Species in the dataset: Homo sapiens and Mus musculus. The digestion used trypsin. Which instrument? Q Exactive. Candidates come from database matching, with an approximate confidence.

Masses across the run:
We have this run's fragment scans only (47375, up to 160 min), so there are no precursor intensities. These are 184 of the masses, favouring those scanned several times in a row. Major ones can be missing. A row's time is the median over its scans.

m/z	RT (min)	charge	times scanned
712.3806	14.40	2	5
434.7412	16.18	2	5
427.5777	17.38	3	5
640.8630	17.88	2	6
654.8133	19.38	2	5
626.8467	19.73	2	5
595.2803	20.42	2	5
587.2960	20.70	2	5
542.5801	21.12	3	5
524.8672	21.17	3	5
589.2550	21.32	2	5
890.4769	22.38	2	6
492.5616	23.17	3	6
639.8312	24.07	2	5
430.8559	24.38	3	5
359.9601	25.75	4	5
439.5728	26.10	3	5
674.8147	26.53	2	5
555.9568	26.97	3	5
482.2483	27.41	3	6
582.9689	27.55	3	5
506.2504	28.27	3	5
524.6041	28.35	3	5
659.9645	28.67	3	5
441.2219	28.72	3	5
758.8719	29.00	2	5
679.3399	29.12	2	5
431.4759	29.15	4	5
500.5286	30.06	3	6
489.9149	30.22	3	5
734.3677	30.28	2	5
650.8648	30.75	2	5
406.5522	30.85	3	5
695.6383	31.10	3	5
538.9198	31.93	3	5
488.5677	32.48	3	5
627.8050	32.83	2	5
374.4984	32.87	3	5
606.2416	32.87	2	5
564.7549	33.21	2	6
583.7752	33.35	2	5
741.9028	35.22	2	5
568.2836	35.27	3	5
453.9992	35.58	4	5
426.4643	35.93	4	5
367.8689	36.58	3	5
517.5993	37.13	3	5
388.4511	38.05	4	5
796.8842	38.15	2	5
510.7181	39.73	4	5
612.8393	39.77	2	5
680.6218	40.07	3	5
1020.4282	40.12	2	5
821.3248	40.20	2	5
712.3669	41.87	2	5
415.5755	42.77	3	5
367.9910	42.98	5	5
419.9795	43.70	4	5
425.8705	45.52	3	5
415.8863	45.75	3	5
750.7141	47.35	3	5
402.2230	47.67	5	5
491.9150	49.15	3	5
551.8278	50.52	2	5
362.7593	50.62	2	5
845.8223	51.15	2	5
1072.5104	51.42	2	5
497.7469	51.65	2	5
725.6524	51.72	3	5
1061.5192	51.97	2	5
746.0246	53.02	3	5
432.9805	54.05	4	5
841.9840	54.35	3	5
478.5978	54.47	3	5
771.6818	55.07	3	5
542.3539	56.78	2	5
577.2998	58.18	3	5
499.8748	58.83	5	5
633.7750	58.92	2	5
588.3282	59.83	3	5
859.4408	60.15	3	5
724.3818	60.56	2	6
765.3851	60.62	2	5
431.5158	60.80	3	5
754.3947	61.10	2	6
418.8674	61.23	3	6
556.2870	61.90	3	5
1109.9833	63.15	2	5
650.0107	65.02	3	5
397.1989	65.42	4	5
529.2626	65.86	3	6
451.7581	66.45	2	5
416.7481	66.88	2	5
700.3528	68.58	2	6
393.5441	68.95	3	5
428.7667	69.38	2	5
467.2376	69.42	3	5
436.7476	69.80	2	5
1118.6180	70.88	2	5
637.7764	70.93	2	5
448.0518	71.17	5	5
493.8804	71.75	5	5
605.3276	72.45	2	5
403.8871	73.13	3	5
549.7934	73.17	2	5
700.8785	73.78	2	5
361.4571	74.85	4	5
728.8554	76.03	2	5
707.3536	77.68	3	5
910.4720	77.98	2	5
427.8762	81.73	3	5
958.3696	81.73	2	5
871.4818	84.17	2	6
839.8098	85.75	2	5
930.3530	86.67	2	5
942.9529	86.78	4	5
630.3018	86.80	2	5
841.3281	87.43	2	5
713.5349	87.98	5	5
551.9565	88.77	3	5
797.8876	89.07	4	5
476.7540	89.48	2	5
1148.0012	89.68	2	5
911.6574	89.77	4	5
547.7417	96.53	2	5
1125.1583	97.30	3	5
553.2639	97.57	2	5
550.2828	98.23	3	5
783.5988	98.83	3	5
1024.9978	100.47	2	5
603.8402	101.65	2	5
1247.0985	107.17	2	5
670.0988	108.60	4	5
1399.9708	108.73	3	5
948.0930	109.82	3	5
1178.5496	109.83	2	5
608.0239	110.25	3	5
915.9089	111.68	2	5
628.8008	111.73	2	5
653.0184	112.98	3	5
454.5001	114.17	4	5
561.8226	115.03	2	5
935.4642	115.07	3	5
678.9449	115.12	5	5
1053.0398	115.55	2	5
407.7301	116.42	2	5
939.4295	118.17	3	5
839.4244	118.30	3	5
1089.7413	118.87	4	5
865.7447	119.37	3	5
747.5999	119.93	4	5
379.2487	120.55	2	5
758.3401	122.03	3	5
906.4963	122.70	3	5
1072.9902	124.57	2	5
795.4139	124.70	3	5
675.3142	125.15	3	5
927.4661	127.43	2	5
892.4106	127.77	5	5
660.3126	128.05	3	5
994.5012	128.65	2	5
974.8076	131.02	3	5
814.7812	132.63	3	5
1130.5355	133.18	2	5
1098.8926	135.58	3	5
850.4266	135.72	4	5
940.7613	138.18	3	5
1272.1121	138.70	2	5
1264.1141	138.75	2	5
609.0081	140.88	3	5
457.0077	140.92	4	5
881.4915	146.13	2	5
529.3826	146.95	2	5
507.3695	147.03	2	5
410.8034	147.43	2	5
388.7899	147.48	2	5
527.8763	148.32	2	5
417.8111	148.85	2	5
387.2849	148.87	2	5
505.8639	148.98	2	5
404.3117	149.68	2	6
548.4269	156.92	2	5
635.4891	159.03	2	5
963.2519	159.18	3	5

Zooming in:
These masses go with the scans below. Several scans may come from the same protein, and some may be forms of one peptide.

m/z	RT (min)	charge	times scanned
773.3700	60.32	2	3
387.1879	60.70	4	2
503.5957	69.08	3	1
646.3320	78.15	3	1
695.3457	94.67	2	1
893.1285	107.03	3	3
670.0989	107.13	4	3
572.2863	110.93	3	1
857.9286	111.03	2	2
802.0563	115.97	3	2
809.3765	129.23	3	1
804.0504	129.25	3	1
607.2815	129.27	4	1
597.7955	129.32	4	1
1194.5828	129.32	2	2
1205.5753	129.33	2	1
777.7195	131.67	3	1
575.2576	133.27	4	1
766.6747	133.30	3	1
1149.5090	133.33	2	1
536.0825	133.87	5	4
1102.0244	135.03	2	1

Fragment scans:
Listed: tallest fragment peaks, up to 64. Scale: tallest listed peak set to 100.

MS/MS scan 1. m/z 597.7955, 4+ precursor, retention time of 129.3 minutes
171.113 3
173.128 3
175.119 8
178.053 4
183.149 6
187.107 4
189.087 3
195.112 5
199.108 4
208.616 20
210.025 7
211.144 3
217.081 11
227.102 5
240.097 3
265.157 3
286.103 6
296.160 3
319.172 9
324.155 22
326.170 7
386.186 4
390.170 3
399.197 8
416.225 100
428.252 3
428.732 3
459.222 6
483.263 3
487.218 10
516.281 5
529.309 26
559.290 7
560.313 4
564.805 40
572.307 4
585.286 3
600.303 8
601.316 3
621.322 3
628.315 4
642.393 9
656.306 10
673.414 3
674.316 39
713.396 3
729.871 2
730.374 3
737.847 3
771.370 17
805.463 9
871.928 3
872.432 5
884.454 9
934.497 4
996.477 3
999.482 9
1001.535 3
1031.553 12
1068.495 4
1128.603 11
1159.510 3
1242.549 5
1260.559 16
Peptide candidates:
- KGLEMDPIDC(cam)TPPEYILPGSR (confident, 99%)
Identified fragments: {"171.113": "int GL", "175.119": "y1", "183.149": "int PI-CO", "195.112": "int PP", "199.108": "int TP", "208.616": "y4(2+)", "211.144": "int PI", "227.102": "int PE", "265.157": "y5(2+)", "296.160": "int TPP", "319.172": "y3", "324.155": "int PPE", "326.170": "int DPI", "386.186": "b7(2+)", "399.197": "y4-NH3", "416.225": "y4", "428.252": "b4", "487.218": "int PPEY", "516.281": "y9(2+)", "529.309": "y5", "559.290": "b5", "564.805": "y10(2+)", "600.303": "int PPEYI", "642.393": "y6", "656.306": "b6-H2O", "674.316": "b6", "771.370": "b7", "805.463": "y7", "884.454": "b8", "934.497": "y8", "999.482": "b9", "1031.553": "y9", "1128.603": "y10", "1159.510": "b10", "1242.549": "b11-H2O", "1260.559": "b11"}

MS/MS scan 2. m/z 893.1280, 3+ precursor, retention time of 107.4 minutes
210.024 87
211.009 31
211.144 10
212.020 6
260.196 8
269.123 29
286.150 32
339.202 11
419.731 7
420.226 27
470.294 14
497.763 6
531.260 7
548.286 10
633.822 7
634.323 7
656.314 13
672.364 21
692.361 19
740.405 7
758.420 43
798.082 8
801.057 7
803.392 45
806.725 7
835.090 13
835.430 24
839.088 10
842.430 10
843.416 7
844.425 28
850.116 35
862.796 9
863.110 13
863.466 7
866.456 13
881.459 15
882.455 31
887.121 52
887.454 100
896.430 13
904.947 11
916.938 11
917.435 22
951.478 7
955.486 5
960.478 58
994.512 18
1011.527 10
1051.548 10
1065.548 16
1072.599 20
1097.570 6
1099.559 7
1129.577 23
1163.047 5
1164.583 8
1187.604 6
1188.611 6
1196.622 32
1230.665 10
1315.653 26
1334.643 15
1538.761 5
Peptide candidates:
- ERPLC(cam)PLQPQN(deam)RDWKPLQC(cam)LK (fairly confident, 95%)
Identified fragments: {"211.144": "int PL", "260.196": "y2", "269.123": "b2-NH3", "286.150": "b2", "339.202": "int PLQ", "420.226": "y3", "497.763": "b8(2+)", "531.260": "y4-NH3", "548.286": "y4", "656.314": "b5", "672.364": "y10(2+)", "758.420": "y6", "798.082": "y19(3+)", "803.392": "b13(2+)", "842.430": "y13(2+)", "850.116": "y20(3+)", "866.456": "b7", "887.121": "p-H2O(3+)", "887.454": "p-NH3(3+)", "896.430": "b14(2+)", "951.478": "b15-H2O(2+)", "960.478": "b15(2+)", "994.512": "b8", "1011.527": "y16(2+)", "1065.548": "b17(2+)", "1072.599": "y8", "1129.577": "b18(2+)", "1196.622": "y19(2+)", "1334.643": "b11"}

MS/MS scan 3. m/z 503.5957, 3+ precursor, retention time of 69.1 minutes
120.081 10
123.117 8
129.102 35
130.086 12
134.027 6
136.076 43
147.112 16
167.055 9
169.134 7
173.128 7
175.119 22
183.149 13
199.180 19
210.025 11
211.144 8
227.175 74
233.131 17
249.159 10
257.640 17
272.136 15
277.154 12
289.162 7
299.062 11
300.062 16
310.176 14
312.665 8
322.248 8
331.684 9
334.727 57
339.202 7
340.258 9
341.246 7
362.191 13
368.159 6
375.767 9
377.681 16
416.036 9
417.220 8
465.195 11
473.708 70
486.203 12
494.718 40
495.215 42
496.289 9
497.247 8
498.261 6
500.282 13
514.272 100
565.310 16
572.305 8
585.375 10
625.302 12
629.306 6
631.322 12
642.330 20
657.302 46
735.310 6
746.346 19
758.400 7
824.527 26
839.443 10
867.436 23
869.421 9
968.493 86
Peptide candidates: none found

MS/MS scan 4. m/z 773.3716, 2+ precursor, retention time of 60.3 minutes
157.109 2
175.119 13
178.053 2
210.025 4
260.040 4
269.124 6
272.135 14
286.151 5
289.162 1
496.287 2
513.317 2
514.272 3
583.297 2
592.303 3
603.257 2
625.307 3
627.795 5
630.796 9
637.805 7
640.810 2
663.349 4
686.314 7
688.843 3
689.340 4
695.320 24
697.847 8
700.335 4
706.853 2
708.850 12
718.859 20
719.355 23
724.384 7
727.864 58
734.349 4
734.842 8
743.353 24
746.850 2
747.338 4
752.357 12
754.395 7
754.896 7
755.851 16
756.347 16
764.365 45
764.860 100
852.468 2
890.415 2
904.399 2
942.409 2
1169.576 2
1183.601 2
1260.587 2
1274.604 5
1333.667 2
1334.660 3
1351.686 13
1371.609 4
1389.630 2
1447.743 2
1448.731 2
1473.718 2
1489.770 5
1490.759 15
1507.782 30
Peptide candidates: no peptide assigned

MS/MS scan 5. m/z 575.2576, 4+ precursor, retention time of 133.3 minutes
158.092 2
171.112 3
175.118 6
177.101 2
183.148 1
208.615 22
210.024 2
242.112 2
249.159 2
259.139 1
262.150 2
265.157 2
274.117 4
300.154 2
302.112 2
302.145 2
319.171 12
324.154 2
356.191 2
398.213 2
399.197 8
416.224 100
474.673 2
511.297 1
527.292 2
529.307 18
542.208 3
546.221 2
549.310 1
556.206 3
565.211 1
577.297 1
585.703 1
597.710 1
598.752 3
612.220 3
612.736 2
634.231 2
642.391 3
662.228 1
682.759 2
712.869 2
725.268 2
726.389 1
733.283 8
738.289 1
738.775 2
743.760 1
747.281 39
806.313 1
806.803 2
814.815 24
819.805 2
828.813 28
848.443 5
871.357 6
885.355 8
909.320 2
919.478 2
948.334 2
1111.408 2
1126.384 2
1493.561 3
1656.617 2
Relative to scan 1, the neutral mass is about 90.15 Da lighter. Recurring here: that scan's y1, y3, y4, y4(2+), y5, y5(2+) and y6.
Peptide candidates:
- GLEMDPIDC(cam)TPPEYILPGSR + a calcium ion in place of two protons (+37.947 Da) (site open) (fairly confident, 90%)
Identified fragments: {"158.092": "y1-NH3", "171.112": "b2", "175.118": "y1", "208.615": "y4(2+)", "242.112": "int PGS", "262.150": "y2", "265.157": "y5(2+)", "300.154": "b3", "302.145": "y3-NH3", "319.171": "y3", "324.154": "int PPE", "398.213": "y4-H2O", "399.197": "y4-NH3", "416.224": "y4", "511.297": "y5-H2O", "529.307": "y5", "546.221": "b5", "642.391": "y6", "1493.561": "b13", "1656.617": "b14"}

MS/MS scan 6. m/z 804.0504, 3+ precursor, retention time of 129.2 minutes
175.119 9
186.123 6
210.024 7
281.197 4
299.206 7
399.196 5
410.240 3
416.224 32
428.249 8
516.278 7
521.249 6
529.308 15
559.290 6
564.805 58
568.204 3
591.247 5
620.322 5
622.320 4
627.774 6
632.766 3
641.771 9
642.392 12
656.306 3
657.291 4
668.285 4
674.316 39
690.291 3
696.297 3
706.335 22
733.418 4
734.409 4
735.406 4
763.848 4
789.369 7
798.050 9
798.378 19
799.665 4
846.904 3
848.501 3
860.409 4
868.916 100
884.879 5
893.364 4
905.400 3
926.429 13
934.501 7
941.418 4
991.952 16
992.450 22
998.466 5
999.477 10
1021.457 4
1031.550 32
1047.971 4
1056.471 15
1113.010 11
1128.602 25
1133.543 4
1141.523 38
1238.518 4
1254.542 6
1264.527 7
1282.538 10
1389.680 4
Compared with scan 1, the neutral mass is about 21.98 Da heavier. Shared peaks include that scan's y4, y5, y6, y8, y9, y9(2+), y10 and y10(2+). Shifted by that mass: that scan's b9 to 1021.457, b11 to 1282.538.
Peptide candidates:
- KGLEMDPIDC(cam)TPPEYILPGSR plus a sodium ion in place of a proton (+21.982 Da), site not determined (fairly confident, 90%)
Identified fragments: {"175.119": "y1", "186.123": "b2", "281.197": "b3-H2O", "299.206": "b3", "399.196": "y4-NH3", "410.240": "b4-H2O", "416.224": "y4", "428.249": "b4", "516.278": "y9(2+)", "529.308": "y5", "559.290": "b5", "564.805": "y10(2+)", "591.247": "b10(2+)", "632.766": "b11-H2O(2+)", "641.771": "b11(2+)", "642.392": "y6", "656.306": "b6-H2O", "657.291": "b6-NH3", "674.316": "b6", "763.848": "y13(2+)", "798.050": "p-H2O(3+)", "798.378": "p-NH3(3+)", "860.409": "y15-NH3(2+)", "868.916": "y15(2+)", "884.879": "b15(2+)", "926.429": "y16(2+)", "934.501": "y8", "941.418": "b16(2+)", "991.952": "y17(2+)", "992.450": "y17(2+) 13C", "1021.457": "b9", "1031.550": "y9", "1056.471": "y18(2+)", "1113.010": "y19(2+)", "1128.602": "y10", "1141.523": "y20(2+)", "1254.542": "a11", "1264.527": "b11-H2O", "1282.538": "b11", "1389.680": "y12"}

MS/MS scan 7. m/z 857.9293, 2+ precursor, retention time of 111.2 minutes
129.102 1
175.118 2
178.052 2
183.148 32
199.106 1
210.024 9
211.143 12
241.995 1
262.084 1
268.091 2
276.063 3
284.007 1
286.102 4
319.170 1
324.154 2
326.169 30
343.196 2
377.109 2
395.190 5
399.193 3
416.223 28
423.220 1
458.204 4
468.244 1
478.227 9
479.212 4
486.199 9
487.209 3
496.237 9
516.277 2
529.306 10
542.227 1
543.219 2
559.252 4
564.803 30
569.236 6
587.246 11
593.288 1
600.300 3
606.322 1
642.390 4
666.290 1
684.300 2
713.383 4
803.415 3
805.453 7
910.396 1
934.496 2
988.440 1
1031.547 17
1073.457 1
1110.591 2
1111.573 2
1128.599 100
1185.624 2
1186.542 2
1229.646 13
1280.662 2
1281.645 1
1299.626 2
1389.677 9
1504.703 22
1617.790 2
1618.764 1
Against scan 1, this peptide measures about 673.31 Da lighter. The peaks in common include scan 1's y5, y6, y7, y8, y9, y9(2+), y10 and y10(2+). Shifted by that mass: that scan's b8 to 211.143 (b2 here), b9 to 326.169 (b3 here), b10 to 486.199 (b4 here), b11 to 587.246 (b5 here).
Peptide candidates:
- PIDC(cam)TPPEYILPGSR (confident, 99%)
Identified fragments: {"175.118": "y1", "183.148": "a2", "199.106": "int TP", "211.143": "b2", "262.084": "int C(cam)T", "276.063": "int DC(cam)", "319.170": "y3", "324.154": "int PPE", "326.169": "b3", "377.109": "int DC(cam)T", "399.193": "y4-NH3", "416.223": "y4", "458.204": "a4", "486.199": "b4", "516.277": "y9(2+)", "529.306": "y5", "559.252": "a5", "564.803": "y10(2+)", "569.236": "b5-H2O", "587.246": "b5", "600.300": "int PPEYI", "606.322": "y11-H2O(2+)", "642.390": "y6", "666.290": "b6-H2O", "684.300": "b6", "713.383": "int PPEYIL", "805.453": "y7", "910.396": "b8", "934.496": "y8", "1031.547": "y9", "1073.457": "b9", "1110.591": "y10-H2O", "1111.573": "y10-NH3", "1128.599": "y10", "1186.542": "b10", "1229.646": "y11", "1299.626": "b11", "1389.677": "y12", "1504.703": "y13", "1617.790": "y14"}

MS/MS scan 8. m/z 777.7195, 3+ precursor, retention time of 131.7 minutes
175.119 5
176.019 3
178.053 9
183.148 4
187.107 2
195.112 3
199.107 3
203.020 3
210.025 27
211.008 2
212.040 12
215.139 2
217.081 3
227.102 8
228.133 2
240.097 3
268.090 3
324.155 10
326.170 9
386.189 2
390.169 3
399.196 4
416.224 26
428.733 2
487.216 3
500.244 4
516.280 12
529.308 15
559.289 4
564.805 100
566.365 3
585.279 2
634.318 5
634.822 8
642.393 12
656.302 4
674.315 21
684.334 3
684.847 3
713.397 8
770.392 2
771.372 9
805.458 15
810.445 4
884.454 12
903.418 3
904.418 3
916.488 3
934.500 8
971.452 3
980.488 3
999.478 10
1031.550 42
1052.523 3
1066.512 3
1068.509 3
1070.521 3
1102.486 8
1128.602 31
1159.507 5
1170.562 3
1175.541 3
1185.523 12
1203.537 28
Compared with scan 1, the neutral mass is about 57.02 Da lighter. Recurring here: scan 1's y5, y6, y7, y8, y9, y9(2+), y10 and y10(2+). Moved by the same mass: that scan's b10 to 1102.486, b11 to 1203.537.
Peptide candidates:
- KGLEMDPIDCTPPEYILPGSR (confident, 99%)
Identified fragments: {"175.119": "y1", "195.112": "int PP", "199.107": "int TP", "227.102": "int PE", "324.155": "int PPE", "326.170": "int DPI", "386.189": "b7(2+)", "399.196": "y4-NH3", "416.224": "y4", "487.216": "int PPEY", "500.244": "b9(2+)", "516.280": "y9(2+)", "529.308": "y5", "559.289": "b5", "564.805": "y10(2+)", "642.393": "y6", "656.302": "b6-H2O", "674.315": "b6", "771.372": "b7", "805.458": "y7", "884.454": "b8", "916.488": "y8-H2O", "934.500": "y8", "999.478": "b9", "1031.550": "y9", "1102.486": "b10", "1128.602": "y10", "1175.541": "a11", "1185.523": "b11-H2O", "1203.537": "b11"}

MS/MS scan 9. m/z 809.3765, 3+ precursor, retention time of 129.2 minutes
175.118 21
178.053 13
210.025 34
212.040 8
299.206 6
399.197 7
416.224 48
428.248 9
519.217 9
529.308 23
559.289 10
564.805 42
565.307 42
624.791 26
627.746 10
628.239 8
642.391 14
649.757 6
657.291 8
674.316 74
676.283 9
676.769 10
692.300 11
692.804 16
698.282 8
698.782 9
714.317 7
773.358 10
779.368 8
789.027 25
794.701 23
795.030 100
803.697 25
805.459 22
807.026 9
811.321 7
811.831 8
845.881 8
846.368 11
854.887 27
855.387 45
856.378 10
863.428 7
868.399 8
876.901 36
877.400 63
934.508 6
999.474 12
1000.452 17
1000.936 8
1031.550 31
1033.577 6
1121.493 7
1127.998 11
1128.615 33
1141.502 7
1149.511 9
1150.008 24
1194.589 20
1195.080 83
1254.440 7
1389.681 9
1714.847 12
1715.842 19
Compared with scan 1, this peptide measures about 37.95 Da heavier. Shared peaks include scan 1's b6, y1, y4, y5, y6, y7, y9 and y10(2+).
Peptide candidates:
- KGLEMDPIDC(cam)TPPEYILPGSR with a potassium ion in place of a proton (+37.956 Da); the site is not settled (fairly confident, 90%)
Identified fragments: {"175.118": "y1", "299.206": "b3", "399.197": "y4-NH3", "416.224": "y4", "428.248": "b4", "519.217": "b9(2+)", "529.308": "y5", "559.289": "b5", "564.805": "y10(2+)", "565.307": "y10(2+) 13C", "642.391": "y6", "649.757": "b11(2+)", "657.291": "b6-NH3", "674.316": "b6", "698.282": "b12(2+)", "698.782": "b12(2+) 13C", "803.697": "p-NH3(3+)", "805.459": "y7", "868.399": "y15-NH3(2+)", "876.901": "y15(2+)", "877.400": "y15(2+) 13C", "1031.550": "y9", "1149.511": "y20(2+)", "1389.681": "y12"}

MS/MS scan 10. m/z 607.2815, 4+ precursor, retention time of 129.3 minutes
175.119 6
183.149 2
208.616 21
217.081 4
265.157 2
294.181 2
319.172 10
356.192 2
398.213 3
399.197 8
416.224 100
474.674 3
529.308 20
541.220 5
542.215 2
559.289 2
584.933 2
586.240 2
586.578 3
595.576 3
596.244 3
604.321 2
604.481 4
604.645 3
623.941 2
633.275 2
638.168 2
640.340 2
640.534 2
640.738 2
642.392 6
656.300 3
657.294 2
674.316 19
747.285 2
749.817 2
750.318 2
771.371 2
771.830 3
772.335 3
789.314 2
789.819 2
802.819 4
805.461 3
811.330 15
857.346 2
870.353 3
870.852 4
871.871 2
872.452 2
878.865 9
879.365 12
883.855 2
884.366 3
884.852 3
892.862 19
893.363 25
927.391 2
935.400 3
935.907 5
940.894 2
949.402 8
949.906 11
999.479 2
Against scan 1, the neutral mass is about 37.94 Da heavier. Shared peaks include scan 1's y1, y3, y4, y4(2+), y5, y5(2+), y6 and y7.
Peptide candidates:
- KGLEMDPIDC(cam)TPPEYILPGSR plus a calcium ion in place of two protons (+37.947 Da), site not determined (fairly confident, 90%)
Identified fragments: {"175.119": "y1", "208.616": "y4(2+)", "265.157": "y5(2+)", "319.172": "y3", "398.213": "y4-H2O", "399.197": "y4-NH3", "416.224": "y4", "529.308": "y5", "559.289": "b5", "642.392": "y6", "656.300": "b6-H2O", "657.294": "b6-NH3", "674.316": "b6", "771.371": "b7", "771.830": "y13(2+)", "772.335": "y13(2+) 13C", "802.819": "b14-NH3(2+)", "805.461": "y7", "811.330": "b14(2+)", "883.855": "b15-H2O(2+)", "892.862": "b15(2+)", "893.363": "b15(2+) 13C", "940.894": "b16-NH3(2+)", "949.402": "b16(2+)", "949.906": "b16(2+) 13C"}

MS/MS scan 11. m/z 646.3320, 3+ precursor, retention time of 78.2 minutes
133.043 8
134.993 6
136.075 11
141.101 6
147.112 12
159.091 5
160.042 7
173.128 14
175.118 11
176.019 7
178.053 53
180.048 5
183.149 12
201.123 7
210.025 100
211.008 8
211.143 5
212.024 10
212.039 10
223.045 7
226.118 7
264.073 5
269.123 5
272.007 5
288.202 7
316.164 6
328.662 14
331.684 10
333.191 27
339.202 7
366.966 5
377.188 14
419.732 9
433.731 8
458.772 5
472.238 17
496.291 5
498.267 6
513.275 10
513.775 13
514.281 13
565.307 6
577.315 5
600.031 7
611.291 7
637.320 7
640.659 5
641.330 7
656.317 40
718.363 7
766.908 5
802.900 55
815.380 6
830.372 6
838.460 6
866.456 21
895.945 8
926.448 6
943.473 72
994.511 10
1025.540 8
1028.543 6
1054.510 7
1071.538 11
Compared with scan 2, the neutral mass is about 740.39 Da lighter. Shared peaks include that scan's b5, b7 and b8. Moved by the same mass, divided by the ion's charge: that scan's y13(2+) to 472.238 (y7(2+) here), y16(2+) to 641.330 (y10(2+) here).
Peptide candidates:
- ERPLC(cam)PLQPQNRDWK (confident, 98%)
Identified fragments: {"133.043": "imm(C(cam))", "147.112": "y1", "159.091": "imm(W)", "183.149": "int PL-CO", "211.143": "int PL", "226.118": "int QP", "269.123": "b2-NH3", "316.164": "y2-NH3", "328.662": "b5(2+)", "333.191": "y2", "339.202": "int PLQ", "377.188": "b6(2+)", "433.731": "b7(2+)", "472.238": "y7(2+)", "496.291": "b4", "611.291": "int PQNRD", "640.659": "p-NH3(3+)", "641.330": "y10(2+)", "656.317": "b5", "718.363": "y5", "802.900": "b13(2+)", "838.460": "a7", "866.456": "b7", "895.945": "b14(2+)", "926.448": "y7-NH3", "943.473": "y7", "994.511": "b8", "1054.510": "y8-NH3", "1071.538": "y8"}

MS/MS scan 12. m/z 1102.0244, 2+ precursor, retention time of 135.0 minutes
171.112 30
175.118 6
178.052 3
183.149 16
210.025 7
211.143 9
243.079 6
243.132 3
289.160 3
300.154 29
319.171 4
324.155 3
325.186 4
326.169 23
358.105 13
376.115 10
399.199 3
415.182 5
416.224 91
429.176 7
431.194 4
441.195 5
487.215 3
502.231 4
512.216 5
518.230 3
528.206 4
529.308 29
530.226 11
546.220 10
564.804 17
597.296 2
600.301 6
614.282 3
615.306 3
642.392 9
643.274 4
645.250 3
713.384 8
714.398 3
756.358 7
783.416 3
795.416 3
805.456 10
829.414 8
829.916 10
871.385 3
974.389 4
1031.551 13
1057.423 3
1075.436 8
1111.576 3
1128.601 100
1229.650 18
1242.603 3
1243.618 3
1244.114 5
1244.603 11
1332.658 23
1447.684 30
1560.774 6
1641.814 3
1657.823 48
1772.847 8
Against scan 5, the neutral mass is about 94.97 Da lighter. Shared peaks include scan 5's b2, b3, b5, y1, y3, y4, y5 and y6.
Peptide candidates:
- GLEMDPIDCTPPEYILPGSR (confident, 99%)
Identified fragments: {"171.112": "b2", "175.118": "y1", "183.149": "int PI-CO", "211.143": "int PI", "243.132": "int LE", "300.154": "b3", "319.171": "y3", "324.155": "int PPE", "326.169": "int DPI", "358.105": "int EMD-H2O", "376.115": "int EMD", "399.199": "y4-NH3", "416.224": "y4", "429.176": "int PIDC", "431.194": "b4", "441.195": "int DPID", "487.215": "int PPEY", "528.206": "b5-H2O", "529.308": "y5", "530.226": "int PIDCT", "546.220": "b5", "564.804": "y10(2+)", "600.301": "int PPEYI", "642.392": "y6", "643.274": "b6", "713.384": "int PPEYIL", "756.358": "b7", "805.456": "y7", "829.414": "y15(2+)", "829.916": "y15(2+) 13C", "871.385": "b8", "974.389": "b9", "1031.551": "y9", "1057.423": "b10-H2O", "1075.436": "b10", "1111.576": "y10-NH3", "1128.601": "y10", "1229.650": "y11", "1332.658": "y12", "1447.684": "y13", "1560.774": "y14", "1657.823": "y15", "1772.847": "y16"}

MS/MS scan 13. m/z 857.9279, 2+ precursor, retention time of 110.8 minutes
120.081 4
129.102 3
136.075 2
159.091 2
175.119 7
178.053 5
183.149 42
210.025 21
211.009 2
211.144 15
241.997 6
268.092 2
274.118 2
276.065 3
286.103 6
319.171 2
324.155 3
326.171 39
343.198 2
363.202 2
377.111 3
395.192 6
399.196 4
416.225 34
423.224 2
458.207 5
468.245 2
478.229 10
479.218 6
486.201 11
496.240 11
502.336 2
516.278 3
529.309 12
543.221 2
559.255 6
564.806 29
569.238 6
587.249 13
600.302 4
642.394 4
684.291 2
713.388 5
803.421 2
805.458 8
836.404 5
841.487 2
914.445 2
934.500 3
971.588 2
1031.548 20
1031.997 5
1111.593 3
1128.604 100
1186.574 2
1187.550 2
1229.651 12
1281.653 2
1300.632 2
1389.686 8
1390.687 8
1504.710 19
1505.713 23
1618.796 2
Same precursor as scan 7 and at about the same time. Shared peaks include scan 7's y8, y9, y9(2+), y10, y10(2+), y11, y12 and y13.
Peptide candidates:
- PIDC(cam)TPPEYILPGSR (confident, 99%)
Identified fragments: {"136.075": "imm(Y)", "175.119": "y1", "183.149": "a2", "211.144": "b2", "276.065": "int DC(cam)", "319.171": "y3", "324.155": "int PPE", "326.171": "b3", "377.111": "int DC(cam)T", "399.196": "y4-NH3", "416.225": "y4", "458.207": "a4", "486.201": "b4", "516.278": "y9(2+)", "529.309": "y5", "559.255": "a5", "564.806": "y10(2+)", "569.238": "b5-H2O", "587.249": "b5", "600.302": "int PPEYI", "642.394": "y6", "713.388": "int PPEYIL", "805.458": "y7", "934.500": "y8", "1031.548": "y9", "1128.604": "y10", "1229.651": "y11", "1389.686": "y12", "1390.687": "y12 13C", "1504.710": "y13", "1505.713": "y13 13C"}

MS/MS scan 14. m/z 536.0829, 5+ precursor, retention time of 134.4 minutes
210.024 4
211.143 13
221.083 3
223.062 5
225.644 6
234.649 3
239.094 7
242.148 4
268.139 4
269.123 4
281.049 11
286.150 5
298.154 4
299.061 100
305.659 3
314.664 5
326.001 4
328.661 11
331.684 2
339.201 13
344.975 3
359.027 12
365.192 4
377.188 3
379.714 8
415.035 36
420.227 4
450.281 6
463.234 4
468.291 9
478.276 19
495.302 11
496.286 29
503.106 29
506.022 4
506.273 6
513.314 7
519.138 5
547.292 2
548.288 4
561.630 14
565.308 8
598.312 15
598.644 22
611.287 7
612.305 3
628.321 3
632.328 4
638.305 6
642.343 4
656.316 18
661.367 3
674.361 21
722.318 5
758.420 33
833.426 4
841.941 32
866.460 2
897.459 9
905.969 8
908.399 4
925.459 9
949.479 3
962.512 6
Relative to scan 2, this peptide measures about 0.98 Da lighter. The peaks in common include scan 2's b2, b5, b7, y3, y4 and y6. Moved by the same mass, divided by the ion's charge: that scan's y13(2+) to 841.941.
Peptide candidates:
- ERPLC(cam)PLQPQNRDWKPLQC(cam)LK (confident, 99%)
Identified fragments: {"268.139": "b2-H2O", "269.123": "b2-NH3", "286.150": "b2", "328.661": "b5(2+)", "339.201": "int PLQ", "365.192": "b3-H2O", "377.188": "b6(2+)", "379.714": "y6(2+)", "420.227": "y3", "468.291": "a4", "478.276": "b4-H2O", "496.286": "b4", "548.288": "y4", "561.630": "y13(3+)", "611.287": "int PQNRD", "628.321": "a5", "638.305": "b5-H2O", "656.316": "b5", "661.367": "y5", "674.361": "y16(3+)", "758.420": "y6", "833.426": "y13-NH3(2+)", "841.941": "y13(2+)", "866.460": "b7", "897.459": "y14-NH3(2+)", "905.969": "y14(2+)", "962.512": "y15(2+)"}

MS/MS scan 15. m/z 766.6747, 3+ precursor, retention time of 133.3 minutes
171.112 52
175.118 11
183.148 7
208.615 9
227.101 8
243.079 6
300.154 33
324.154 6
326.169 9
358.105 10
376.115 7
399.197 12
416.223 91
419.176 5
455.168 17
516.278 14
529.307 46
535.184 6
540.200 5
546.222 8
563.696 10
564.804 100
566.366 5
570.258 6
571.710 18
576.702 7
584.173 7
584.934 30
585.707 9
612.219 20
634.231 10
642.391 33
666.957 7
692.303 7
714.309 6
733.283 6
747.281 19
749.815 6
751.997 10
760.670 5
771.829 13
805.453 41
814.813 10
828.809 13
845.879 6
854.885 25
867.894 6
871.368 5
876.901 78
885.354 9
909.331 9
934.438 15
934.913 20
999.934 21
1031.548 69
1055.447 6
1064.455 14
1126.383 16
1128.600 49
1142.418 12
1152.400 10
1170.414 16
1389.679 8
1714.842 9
Same neutral mass as scan 5, in a different charge state and at about the same time. The peaks in common include scan 5's b2, b3, b5, y1, y4, y4(2+), y5 and y6.
Peptide candidates:
- GLEMDPIDC(cam)TPPEYILPGSR plus a calcium ion in place of two protons (+37.947 Da), site not determined (fairly confident, 90%)
Identified fragments: {"171.112": "b2", "175.118": "y1", "208.615": "y4(2+)", "227.101": "int PE", "300.154": "b3", "324.154": "int PPE", "326.169": "int DPI", "358.105": "int EMD-H2O", "376.115": "int EMD", "399.197": "y4-NH3", "416.223": "y4", "516.278": "y9(2+)", "529.307": "y5", "546.222": "b5", "564.804": "y10(2+)", "642.391": "y6", "666.957": "y17(3+)", "760.670": "p-H2O(3+)", "771.829": "y13(2+)", "805.453": "y7", "867.894": "y15-H2O(2+)", "876.901": "y15(2+)", "909.331": "b8", "999.934": "y17(2+)", "1031.548": "y9", "1055.447": "y18-H2O(2+)", "1064.455": "y18(2+)", "1128.600": "y10", "1142.418": "a10", "1152.400": "b10-H2O", "1170.414": "b10", "1389.679": "y12"}

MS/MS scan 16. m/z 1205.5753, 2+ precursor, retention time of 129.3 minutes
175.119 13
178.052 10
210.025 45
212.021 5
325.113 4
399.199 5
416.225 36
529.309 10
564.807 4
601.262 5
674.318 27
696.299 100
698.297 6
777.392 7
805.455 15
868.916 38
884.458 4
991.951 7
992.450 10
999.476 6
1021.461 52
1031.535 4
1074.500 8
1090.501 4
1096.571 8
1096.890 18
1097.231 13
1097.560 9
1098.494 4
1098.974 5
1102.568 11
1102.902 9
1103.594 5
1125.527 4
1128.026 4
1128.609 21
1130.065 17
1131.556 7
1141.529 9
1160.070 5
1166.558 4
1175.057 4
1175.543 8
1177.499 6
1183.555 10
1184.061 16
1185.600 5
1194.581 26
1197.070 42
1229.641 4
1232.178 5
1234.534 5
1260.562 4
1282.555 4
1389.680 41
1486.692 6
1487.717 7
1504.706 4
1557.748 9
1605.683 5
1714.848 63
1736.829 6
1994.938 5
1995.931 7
The same neutral mass as scan 6, at another charge and at about the same time. A modification may sit on another residue here, which would move the fragments between the two sites. The peaks in common include scan 6's y1, y4, y5, y10, y10(2+), y12, y17(2+) and y20(2+).
Peptide candidates:
- KGLEMDPIDC(cam)TPPEYILPGSR plus a sodium ion in place of a proton (+21.982 Da), site not determined (fairly confident, 90%)
Identified fragments: {"175.119": "y1", "399.199": "y4-NH3", "416.225": "y4", "529.309": "y5", "564.807": "y10(2+)", "696.299": "b6", "805.455": "y7", "991.951": "y17(2+)", "992.450": "y17(2+) 13C", "1021.461": "b9", "1128.609": "y10", "1141.529": "y20(2+)", "1197.070": "p-NH3(2+)", "1229.641": "y11", "1282.555": "b11", "1389.680": "y12", "1486.692": "y13-H2O", "1504.706": "y13", "1605.683": "b14", "1714.848": "y15", "1994.938": "b17", "1995.931": "b17 13C"}

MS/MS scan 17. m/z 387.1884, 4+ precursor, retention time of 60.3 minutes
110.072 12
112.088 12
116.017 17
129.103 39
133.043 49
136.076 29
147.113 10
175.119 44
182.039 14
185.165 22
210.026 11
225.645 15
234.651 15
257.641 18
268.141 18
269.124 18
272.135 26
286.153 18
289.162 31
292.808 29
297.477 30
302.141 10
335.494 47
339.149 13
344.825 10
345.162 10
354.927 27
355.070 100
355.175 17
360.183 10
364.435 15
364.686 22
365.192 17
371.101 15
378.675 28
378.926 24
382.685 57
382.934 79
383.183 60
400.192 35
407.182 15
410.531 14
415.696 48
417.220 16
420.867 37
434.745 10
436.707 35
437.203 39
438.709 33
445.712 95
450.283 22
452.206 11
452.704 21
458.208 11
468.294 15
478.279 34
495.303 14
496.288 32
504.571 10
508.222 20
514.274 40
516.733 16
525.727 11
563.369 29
Peptide candidates: unknown

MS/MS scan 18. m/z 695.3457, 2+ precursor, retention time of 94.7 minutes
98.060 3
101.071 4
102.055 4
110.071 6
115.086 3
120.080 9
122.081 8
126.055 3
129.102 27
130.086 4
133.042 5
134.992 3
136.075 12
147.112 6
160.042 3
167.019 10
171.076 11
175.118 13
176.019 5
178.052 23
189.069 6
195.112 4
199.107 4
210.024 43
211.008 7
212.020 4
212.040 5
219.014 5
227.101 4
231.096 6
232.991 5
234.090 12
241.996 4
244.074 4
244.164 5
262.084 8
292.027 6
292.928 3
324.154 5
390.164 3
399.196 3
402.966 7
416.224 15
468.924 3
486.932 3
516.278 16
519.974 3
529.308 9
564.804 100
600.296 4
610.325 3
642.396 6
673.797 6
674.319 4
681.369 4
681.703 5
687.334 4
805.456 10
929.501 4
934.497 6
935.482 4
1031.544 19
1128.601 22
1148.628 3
Against scan 13, the neutral mass is about 325.16 Da lighter. Shared peaks include that scan's y5, y6, y7, y8, y9, y9(2+), y10 and y10(2+). Moved by the same mass: scan 13's b5 to 262.084 (b2 here).
Peptide candidates:
- C(cam)TPPEYILPGSR (confident, 99%)
Identified fragments: {"102.055": "imm(E)", "133.042": "a1", "136.075": "imm(Y)", "175.118": "y1", "195.112": "int PP", "199.107": "int TP", "227.101": "int PE", "234.090": "a2", "244.074": "b2-H2O", "262.084": "b2", "324.154": "int PPE", "390.164": "int PEY", "399.196": "y4-NH3", "416.224": "y4", "516.278": "y9(2+)", "529.308": "y5", "564.804": "y10(2+)", "642.396": "y6", "805.456": "y7", "934.497": "y8", "1031.544": "y9", "1128.601": "y10"}

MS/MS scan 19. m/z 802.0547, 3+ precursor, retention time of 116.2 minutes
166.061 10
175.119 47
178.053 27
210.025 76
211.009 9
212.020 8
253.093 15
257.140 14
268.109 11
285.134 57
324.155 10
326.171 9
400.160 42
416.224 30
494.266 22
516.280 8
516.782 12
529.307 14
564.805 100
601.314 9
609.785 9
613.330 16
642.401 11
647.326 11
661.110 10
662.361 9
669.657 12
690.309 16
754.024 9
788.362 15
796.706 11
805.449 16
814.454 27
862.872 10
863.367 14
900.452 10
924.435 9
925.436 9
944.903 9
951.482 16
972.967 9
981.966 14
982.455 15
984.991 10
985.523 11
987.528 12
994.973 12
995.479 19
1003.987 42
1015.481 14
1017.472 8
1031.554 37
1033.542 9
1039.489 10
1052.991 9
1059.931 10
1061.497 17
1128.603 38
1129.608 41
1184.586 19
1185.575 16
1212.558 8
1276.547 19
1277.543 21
Relative to scan 1, this peptide measures about 15.99 Da heavier. Recurring here: that scan's y4, y5, y6, y7, y9, y9(2+), y10 and y10(2+). Moved by the same mass: that scan's b6 to 690.309, b8 to 900.452, b9 to 1015.481, b11 to 1276.547.
Peptide candidates:
- KGLEM(ox)DPIDC(cam)TPPEYILPGSR (confident, 99%)
Identified fragments: {"175.119": "y1", "324.155": "int PPE", "326.171": "int DPI", "416.224": "y4", "516.280": "y9(2+)", "529.307": "y5", "564.805": "y10(2+)", "642.401": "y6", "690.309": "b6", "805.449": "y7", "900.452": "b8", "951.482": "b9-CH4SO", "994.973": "b17(2+)", "995.479": "b17(2+) 13C", "1015.481": "b9", "1031.554": "y9", "1128.603": "y10", "1129.608": "y10 13C", "1212.558": "b11-CH4SO", "1276.547": "b11", "1277.543": "b11 13C"}

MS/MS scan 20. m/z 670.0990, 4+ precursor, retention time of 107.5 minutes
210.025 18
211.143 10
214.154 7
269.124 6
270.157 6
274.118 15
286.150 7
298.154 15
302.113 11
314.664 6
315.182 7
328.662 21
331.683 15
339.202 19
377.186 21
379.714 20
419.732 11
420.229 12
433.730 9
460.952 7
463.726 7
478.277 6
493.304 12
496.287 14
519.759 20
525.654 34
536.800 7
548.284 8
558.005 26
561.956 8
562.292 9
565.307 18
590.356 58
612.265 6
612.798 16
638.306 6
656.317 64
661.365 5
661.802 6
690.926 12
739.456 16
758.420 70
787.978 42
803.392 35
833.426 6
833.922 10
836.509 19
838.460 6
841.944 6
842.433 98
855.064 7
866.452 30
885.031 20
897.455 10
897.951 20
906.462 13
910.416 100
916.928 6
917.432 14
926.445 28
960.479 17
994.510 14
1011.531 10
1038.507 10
Same neutral mass as scan 2, at another charge and at about the same time. The peaks in common include scan 2's b8, b13(2+), b15(2+), y3, y4, y6, y13(2+) and y16(2+).
Peptide candidates:
- ERPLC(cam)PLQPQN(deam)RDWKPLQC(cam)LK (leaning, 75%)
- ERPLC(cam)PLQPQ(deam)NRDWKPLQC(cam)LK (doubtful, 20%)
Identified fragments, taking the likeliest candidate: {"211.143": "int PL", "269.124": "b2-NH3", "274.118": "int DW-CO", "286.150": "b2", "302.113": "int DW", "315.182": "int WK", "328.662": "b5(2+)", "339.202": "int PLQ", "377.186": "b6(2+)", "379.714": "y6(2+)", "420.229": "y3", "433.730": "b7(2+)", "478.277": "b4-H2O", "496.287": "b4", "536.800": "y8(2+)", "548.284": "y4", "561.956": "y13(3+)", "562.292": "y13(3+) 13C", "638.306": "b5-H2O", "656.317": "b5", "661.365": "y5", "758.420": "y6", "803.392": "b13(2+)", "833.426": "y13-H2O(2+)", "833.922": "y13-NH3(2+)", "838.460": "a7", "842.433": "y13(2+)", "866.452": "b7", "897.455": "y14-H2O(2+)", "897.951": "y14-NH3(2+)", "906.462": "y14(2+)", "960.479": "b15(2+)", "994.510": "b8", "1011.531": "y16(2+)"}

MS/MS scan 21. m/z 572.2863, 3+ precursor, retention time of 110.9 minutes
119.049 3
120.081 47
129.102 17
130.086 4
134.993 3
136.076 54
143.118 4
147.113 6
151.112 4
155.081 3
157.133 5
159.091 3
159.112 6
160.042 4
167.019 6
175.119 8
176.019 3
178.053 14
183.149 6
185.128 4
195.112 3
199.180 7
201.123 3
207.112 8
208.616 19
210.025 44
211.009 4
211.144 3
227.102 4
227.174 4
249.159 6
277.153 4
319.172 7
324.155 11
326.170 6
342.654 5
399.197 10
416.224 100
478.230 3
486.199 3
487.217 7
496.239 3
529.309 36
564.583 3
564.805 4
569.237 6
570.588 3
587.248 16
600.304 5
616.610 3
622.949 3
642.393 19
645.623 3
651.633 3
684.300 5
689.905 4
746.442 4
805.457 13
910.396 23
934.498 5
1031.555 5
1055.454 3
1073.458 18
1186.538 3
The same neutral mass as scan 13, in a different charge state and at about the same time. Shared peaks include that scan's y3, y4, y5, y6, y7, y8, y9 and y10(2+).
Peptide candidates:
- PIDC(cam)TPPEYILPGSR (confident, 99%)
Identified fragments: {"136.076": "imm(Y)", "155.081": "int PG", "175.119": "y1", "183.149": "a2", "195.112": "int PP", "199.180": "int IL-CO", "208.616": "y4(2+)", "211.144": "b2", "227.102": "int PE", "227.174": "int IL", "249.159": "int YI-CO", "277.153": "int YI", "319.172": "y3", "324.155": "int PPE", "326.170": "b3", "399.197": "y4-NH3", "416.224": "y4", "486.199": "b4", "487.217": "int PPEY", "529.309": "y5", "564.805": "y10(2+)", "569.237": "b5-H2O", "587.248": "b5", "600.304": "int PPEYI", "642.393": "y6", "684.300": "b6", "805.457": "y7", "910.396": "b8", "934.498": "y8", "1031.555": "y9", "1055.454": "b9-H2O", "1073.458": "b9", "1186.538": "b10"}

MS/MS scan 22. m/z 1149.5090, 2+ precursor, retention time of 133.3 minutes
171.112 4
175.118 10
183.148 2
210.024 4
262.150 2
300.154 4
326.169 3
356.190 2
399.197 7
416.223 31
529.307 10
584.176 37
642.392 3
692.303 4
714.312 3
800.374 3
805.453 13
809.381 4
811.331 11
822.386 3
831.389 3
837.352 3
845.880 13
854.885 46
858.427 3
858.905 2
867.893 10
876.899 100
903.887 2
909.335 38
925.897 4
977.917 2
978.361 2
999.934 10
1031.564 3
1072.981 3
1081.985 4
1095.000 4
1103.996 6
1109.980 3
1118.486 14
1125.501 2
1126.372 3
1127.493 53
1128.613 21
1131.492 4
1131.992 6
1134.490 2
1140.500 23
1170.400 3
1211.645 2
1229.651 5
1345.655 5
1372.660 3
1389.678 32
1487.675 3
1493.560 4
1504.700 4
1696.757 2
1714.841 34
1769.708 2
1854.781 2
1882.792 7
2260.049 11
Peptide candidates: no peptide assigned

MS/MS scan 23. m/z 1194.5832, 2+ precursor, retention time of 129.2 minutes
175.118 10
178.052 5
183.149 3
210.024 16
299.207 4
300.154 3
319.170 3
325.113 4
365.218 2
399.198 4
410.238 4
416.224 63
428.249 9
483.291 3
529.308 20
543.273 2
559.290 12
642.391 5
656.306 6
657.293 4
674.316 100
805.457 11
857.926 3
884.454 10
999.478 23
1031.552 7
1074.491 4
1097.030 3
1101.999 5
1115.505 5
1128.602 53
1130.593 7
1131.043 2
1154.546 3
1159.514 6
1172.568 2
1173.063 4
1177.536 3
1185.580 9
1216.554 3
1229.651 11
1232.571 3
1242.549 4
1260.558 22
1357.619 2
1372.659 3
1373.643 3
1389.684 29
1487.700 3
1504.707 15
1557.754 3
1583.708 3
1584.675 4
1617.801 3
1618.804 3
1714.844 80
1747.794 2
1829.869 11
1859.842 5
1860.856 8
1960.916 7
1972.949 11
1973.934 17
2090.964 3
The same neutral mass as scan 1, at another charge and at about the same time. Shared peaks include scan 1's y1, y3, y4, y5, y6, y7, y9 and y10.
Peptide candidates:
- KGLEMDPIDC(cam)TPPEYILPGSR (confident, 99%)
Identified fragments: {"175.118": "y1", "299.207": "b3", "300.154": "int GLE", "319.170": "y3", "399.198": "y4-NH3", "410.238": "b4-H2O", "416.224": "y4", "428.249": "b4", "529.308": "y5", "559.290": "b5", "642.391": "y6", "656.306": "b6-H2O", "657.293": "b6-NH3", "674.316": "b6", "805.457": "y7", "857.926": "y15(2+)", "884.454": "b8", "999.478": "b9", "1031.552": "y9", "1128.602": "y10", "1159.514": "b10", "1185.580": "p-H2O(2+)", "1229.651": "y11", "1232.571": "a11", "1242.549": "b11-H2O", "1260.558": "b11", "1357.619": "b12", "1372.659": "y12-NH3", "1389.684": "y12", "1504.707": "y13", "1583.708": "b14", "1617.801": "y14", "1618.804": "y14 13C", "1714.844": "y15", "1829.869": "y16", "1859.842": "b16", "1860.856": "b16 13C", "1960.916": "y17", "1972.949": "b17"}

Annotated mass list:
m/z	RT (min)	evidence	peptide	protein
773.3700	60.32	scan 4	not assigned	-
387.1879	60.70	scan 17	not assigned	-
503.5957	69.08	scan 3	not assigned	-
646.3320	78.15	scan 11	ERPLC(cam)PLQPQNRDWK	Cluh
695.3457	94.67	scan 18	C(cam)TPPEYILPGSR	Cluh
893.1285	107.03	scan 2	ERPLC(cam)PLQPQN(deam)RDWKPLQC(cam)LK	Cluh
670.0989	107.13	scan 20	ERPLC(cam)PLQPQN(deam)RDWKPLQC(cam)LK (site uncertain)	Cluh
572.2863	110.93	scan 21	PIDC(cam)TPPEYILPGSR	Cluh
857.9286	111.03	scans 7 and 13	PIDC(cam)TPPEYILPGSR	Cluh
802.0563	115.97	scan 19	KGLEM(ox)DPIDC(cam)TPPEYILPGSR	Cluh
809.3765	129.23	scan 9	KGLEMDPIDC(cam)TPPEYILPGSR with a potassium ion in place of a proton (+37.956 Da) (unlocalised)	Cluh
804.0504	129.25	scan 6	KGLEMDPIDC(cam)TPPEYILPGSR with a sodium ion in place of a proton (+21.982 Da) (unlocalised)	Cluh
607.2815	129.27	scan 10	KGLEMDPIDC(cam)TPPEYILPGSR and a calcium ion in place of two protons (+37.947 Da), position not fixed by the fragments	Cluh
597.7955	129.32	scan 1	KGLEMDPIDC(cam)TPPEYILPGSR	Cluh
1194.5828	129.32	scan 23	KGLEMDPIDC(cam)TPPEYILPGSR	Cluh
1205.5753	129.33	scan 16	KGLEMDPIDC(cam)TPPEYILPGSR with a sodium ion in place of a proton (+21.982 Da); the site is not settled	Cluh
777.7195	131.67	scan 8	KGLEMDPIDCTPPEYILPGSR	Cluh
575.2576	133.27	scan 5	GLEMDPIDC(cam)TPPEYILPGSR and a calcium ion in place of two protons (+37.947 Da), position not fixed by the fragments	Cluh
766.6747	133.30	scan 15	GLEMDPIDC(cam)TPPEYILPGSR + a calcium ion in place of two protons (+37.947 Da) (site open)	Cluh
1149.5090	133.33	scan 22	not assigned	-
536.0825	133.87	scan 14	ERPLC(cam)PLQPQNRDWKPLQC(cam)LK	Cluh
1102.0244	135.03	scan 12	GLEMDPIDCTPPEYILPGSR	Cluh

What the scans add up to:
- Scans 1, 2, 5, 6, 7, 8, 9, 10, 11, 12, 13, 14, 15, 16, 18, 19, 20, 21 and 23: 6 peptides of Clustered mitochondria protein homolog (Cluh, Q5SW19, Mus musculus). These scans cover residues 175-216 of its 1315 residues.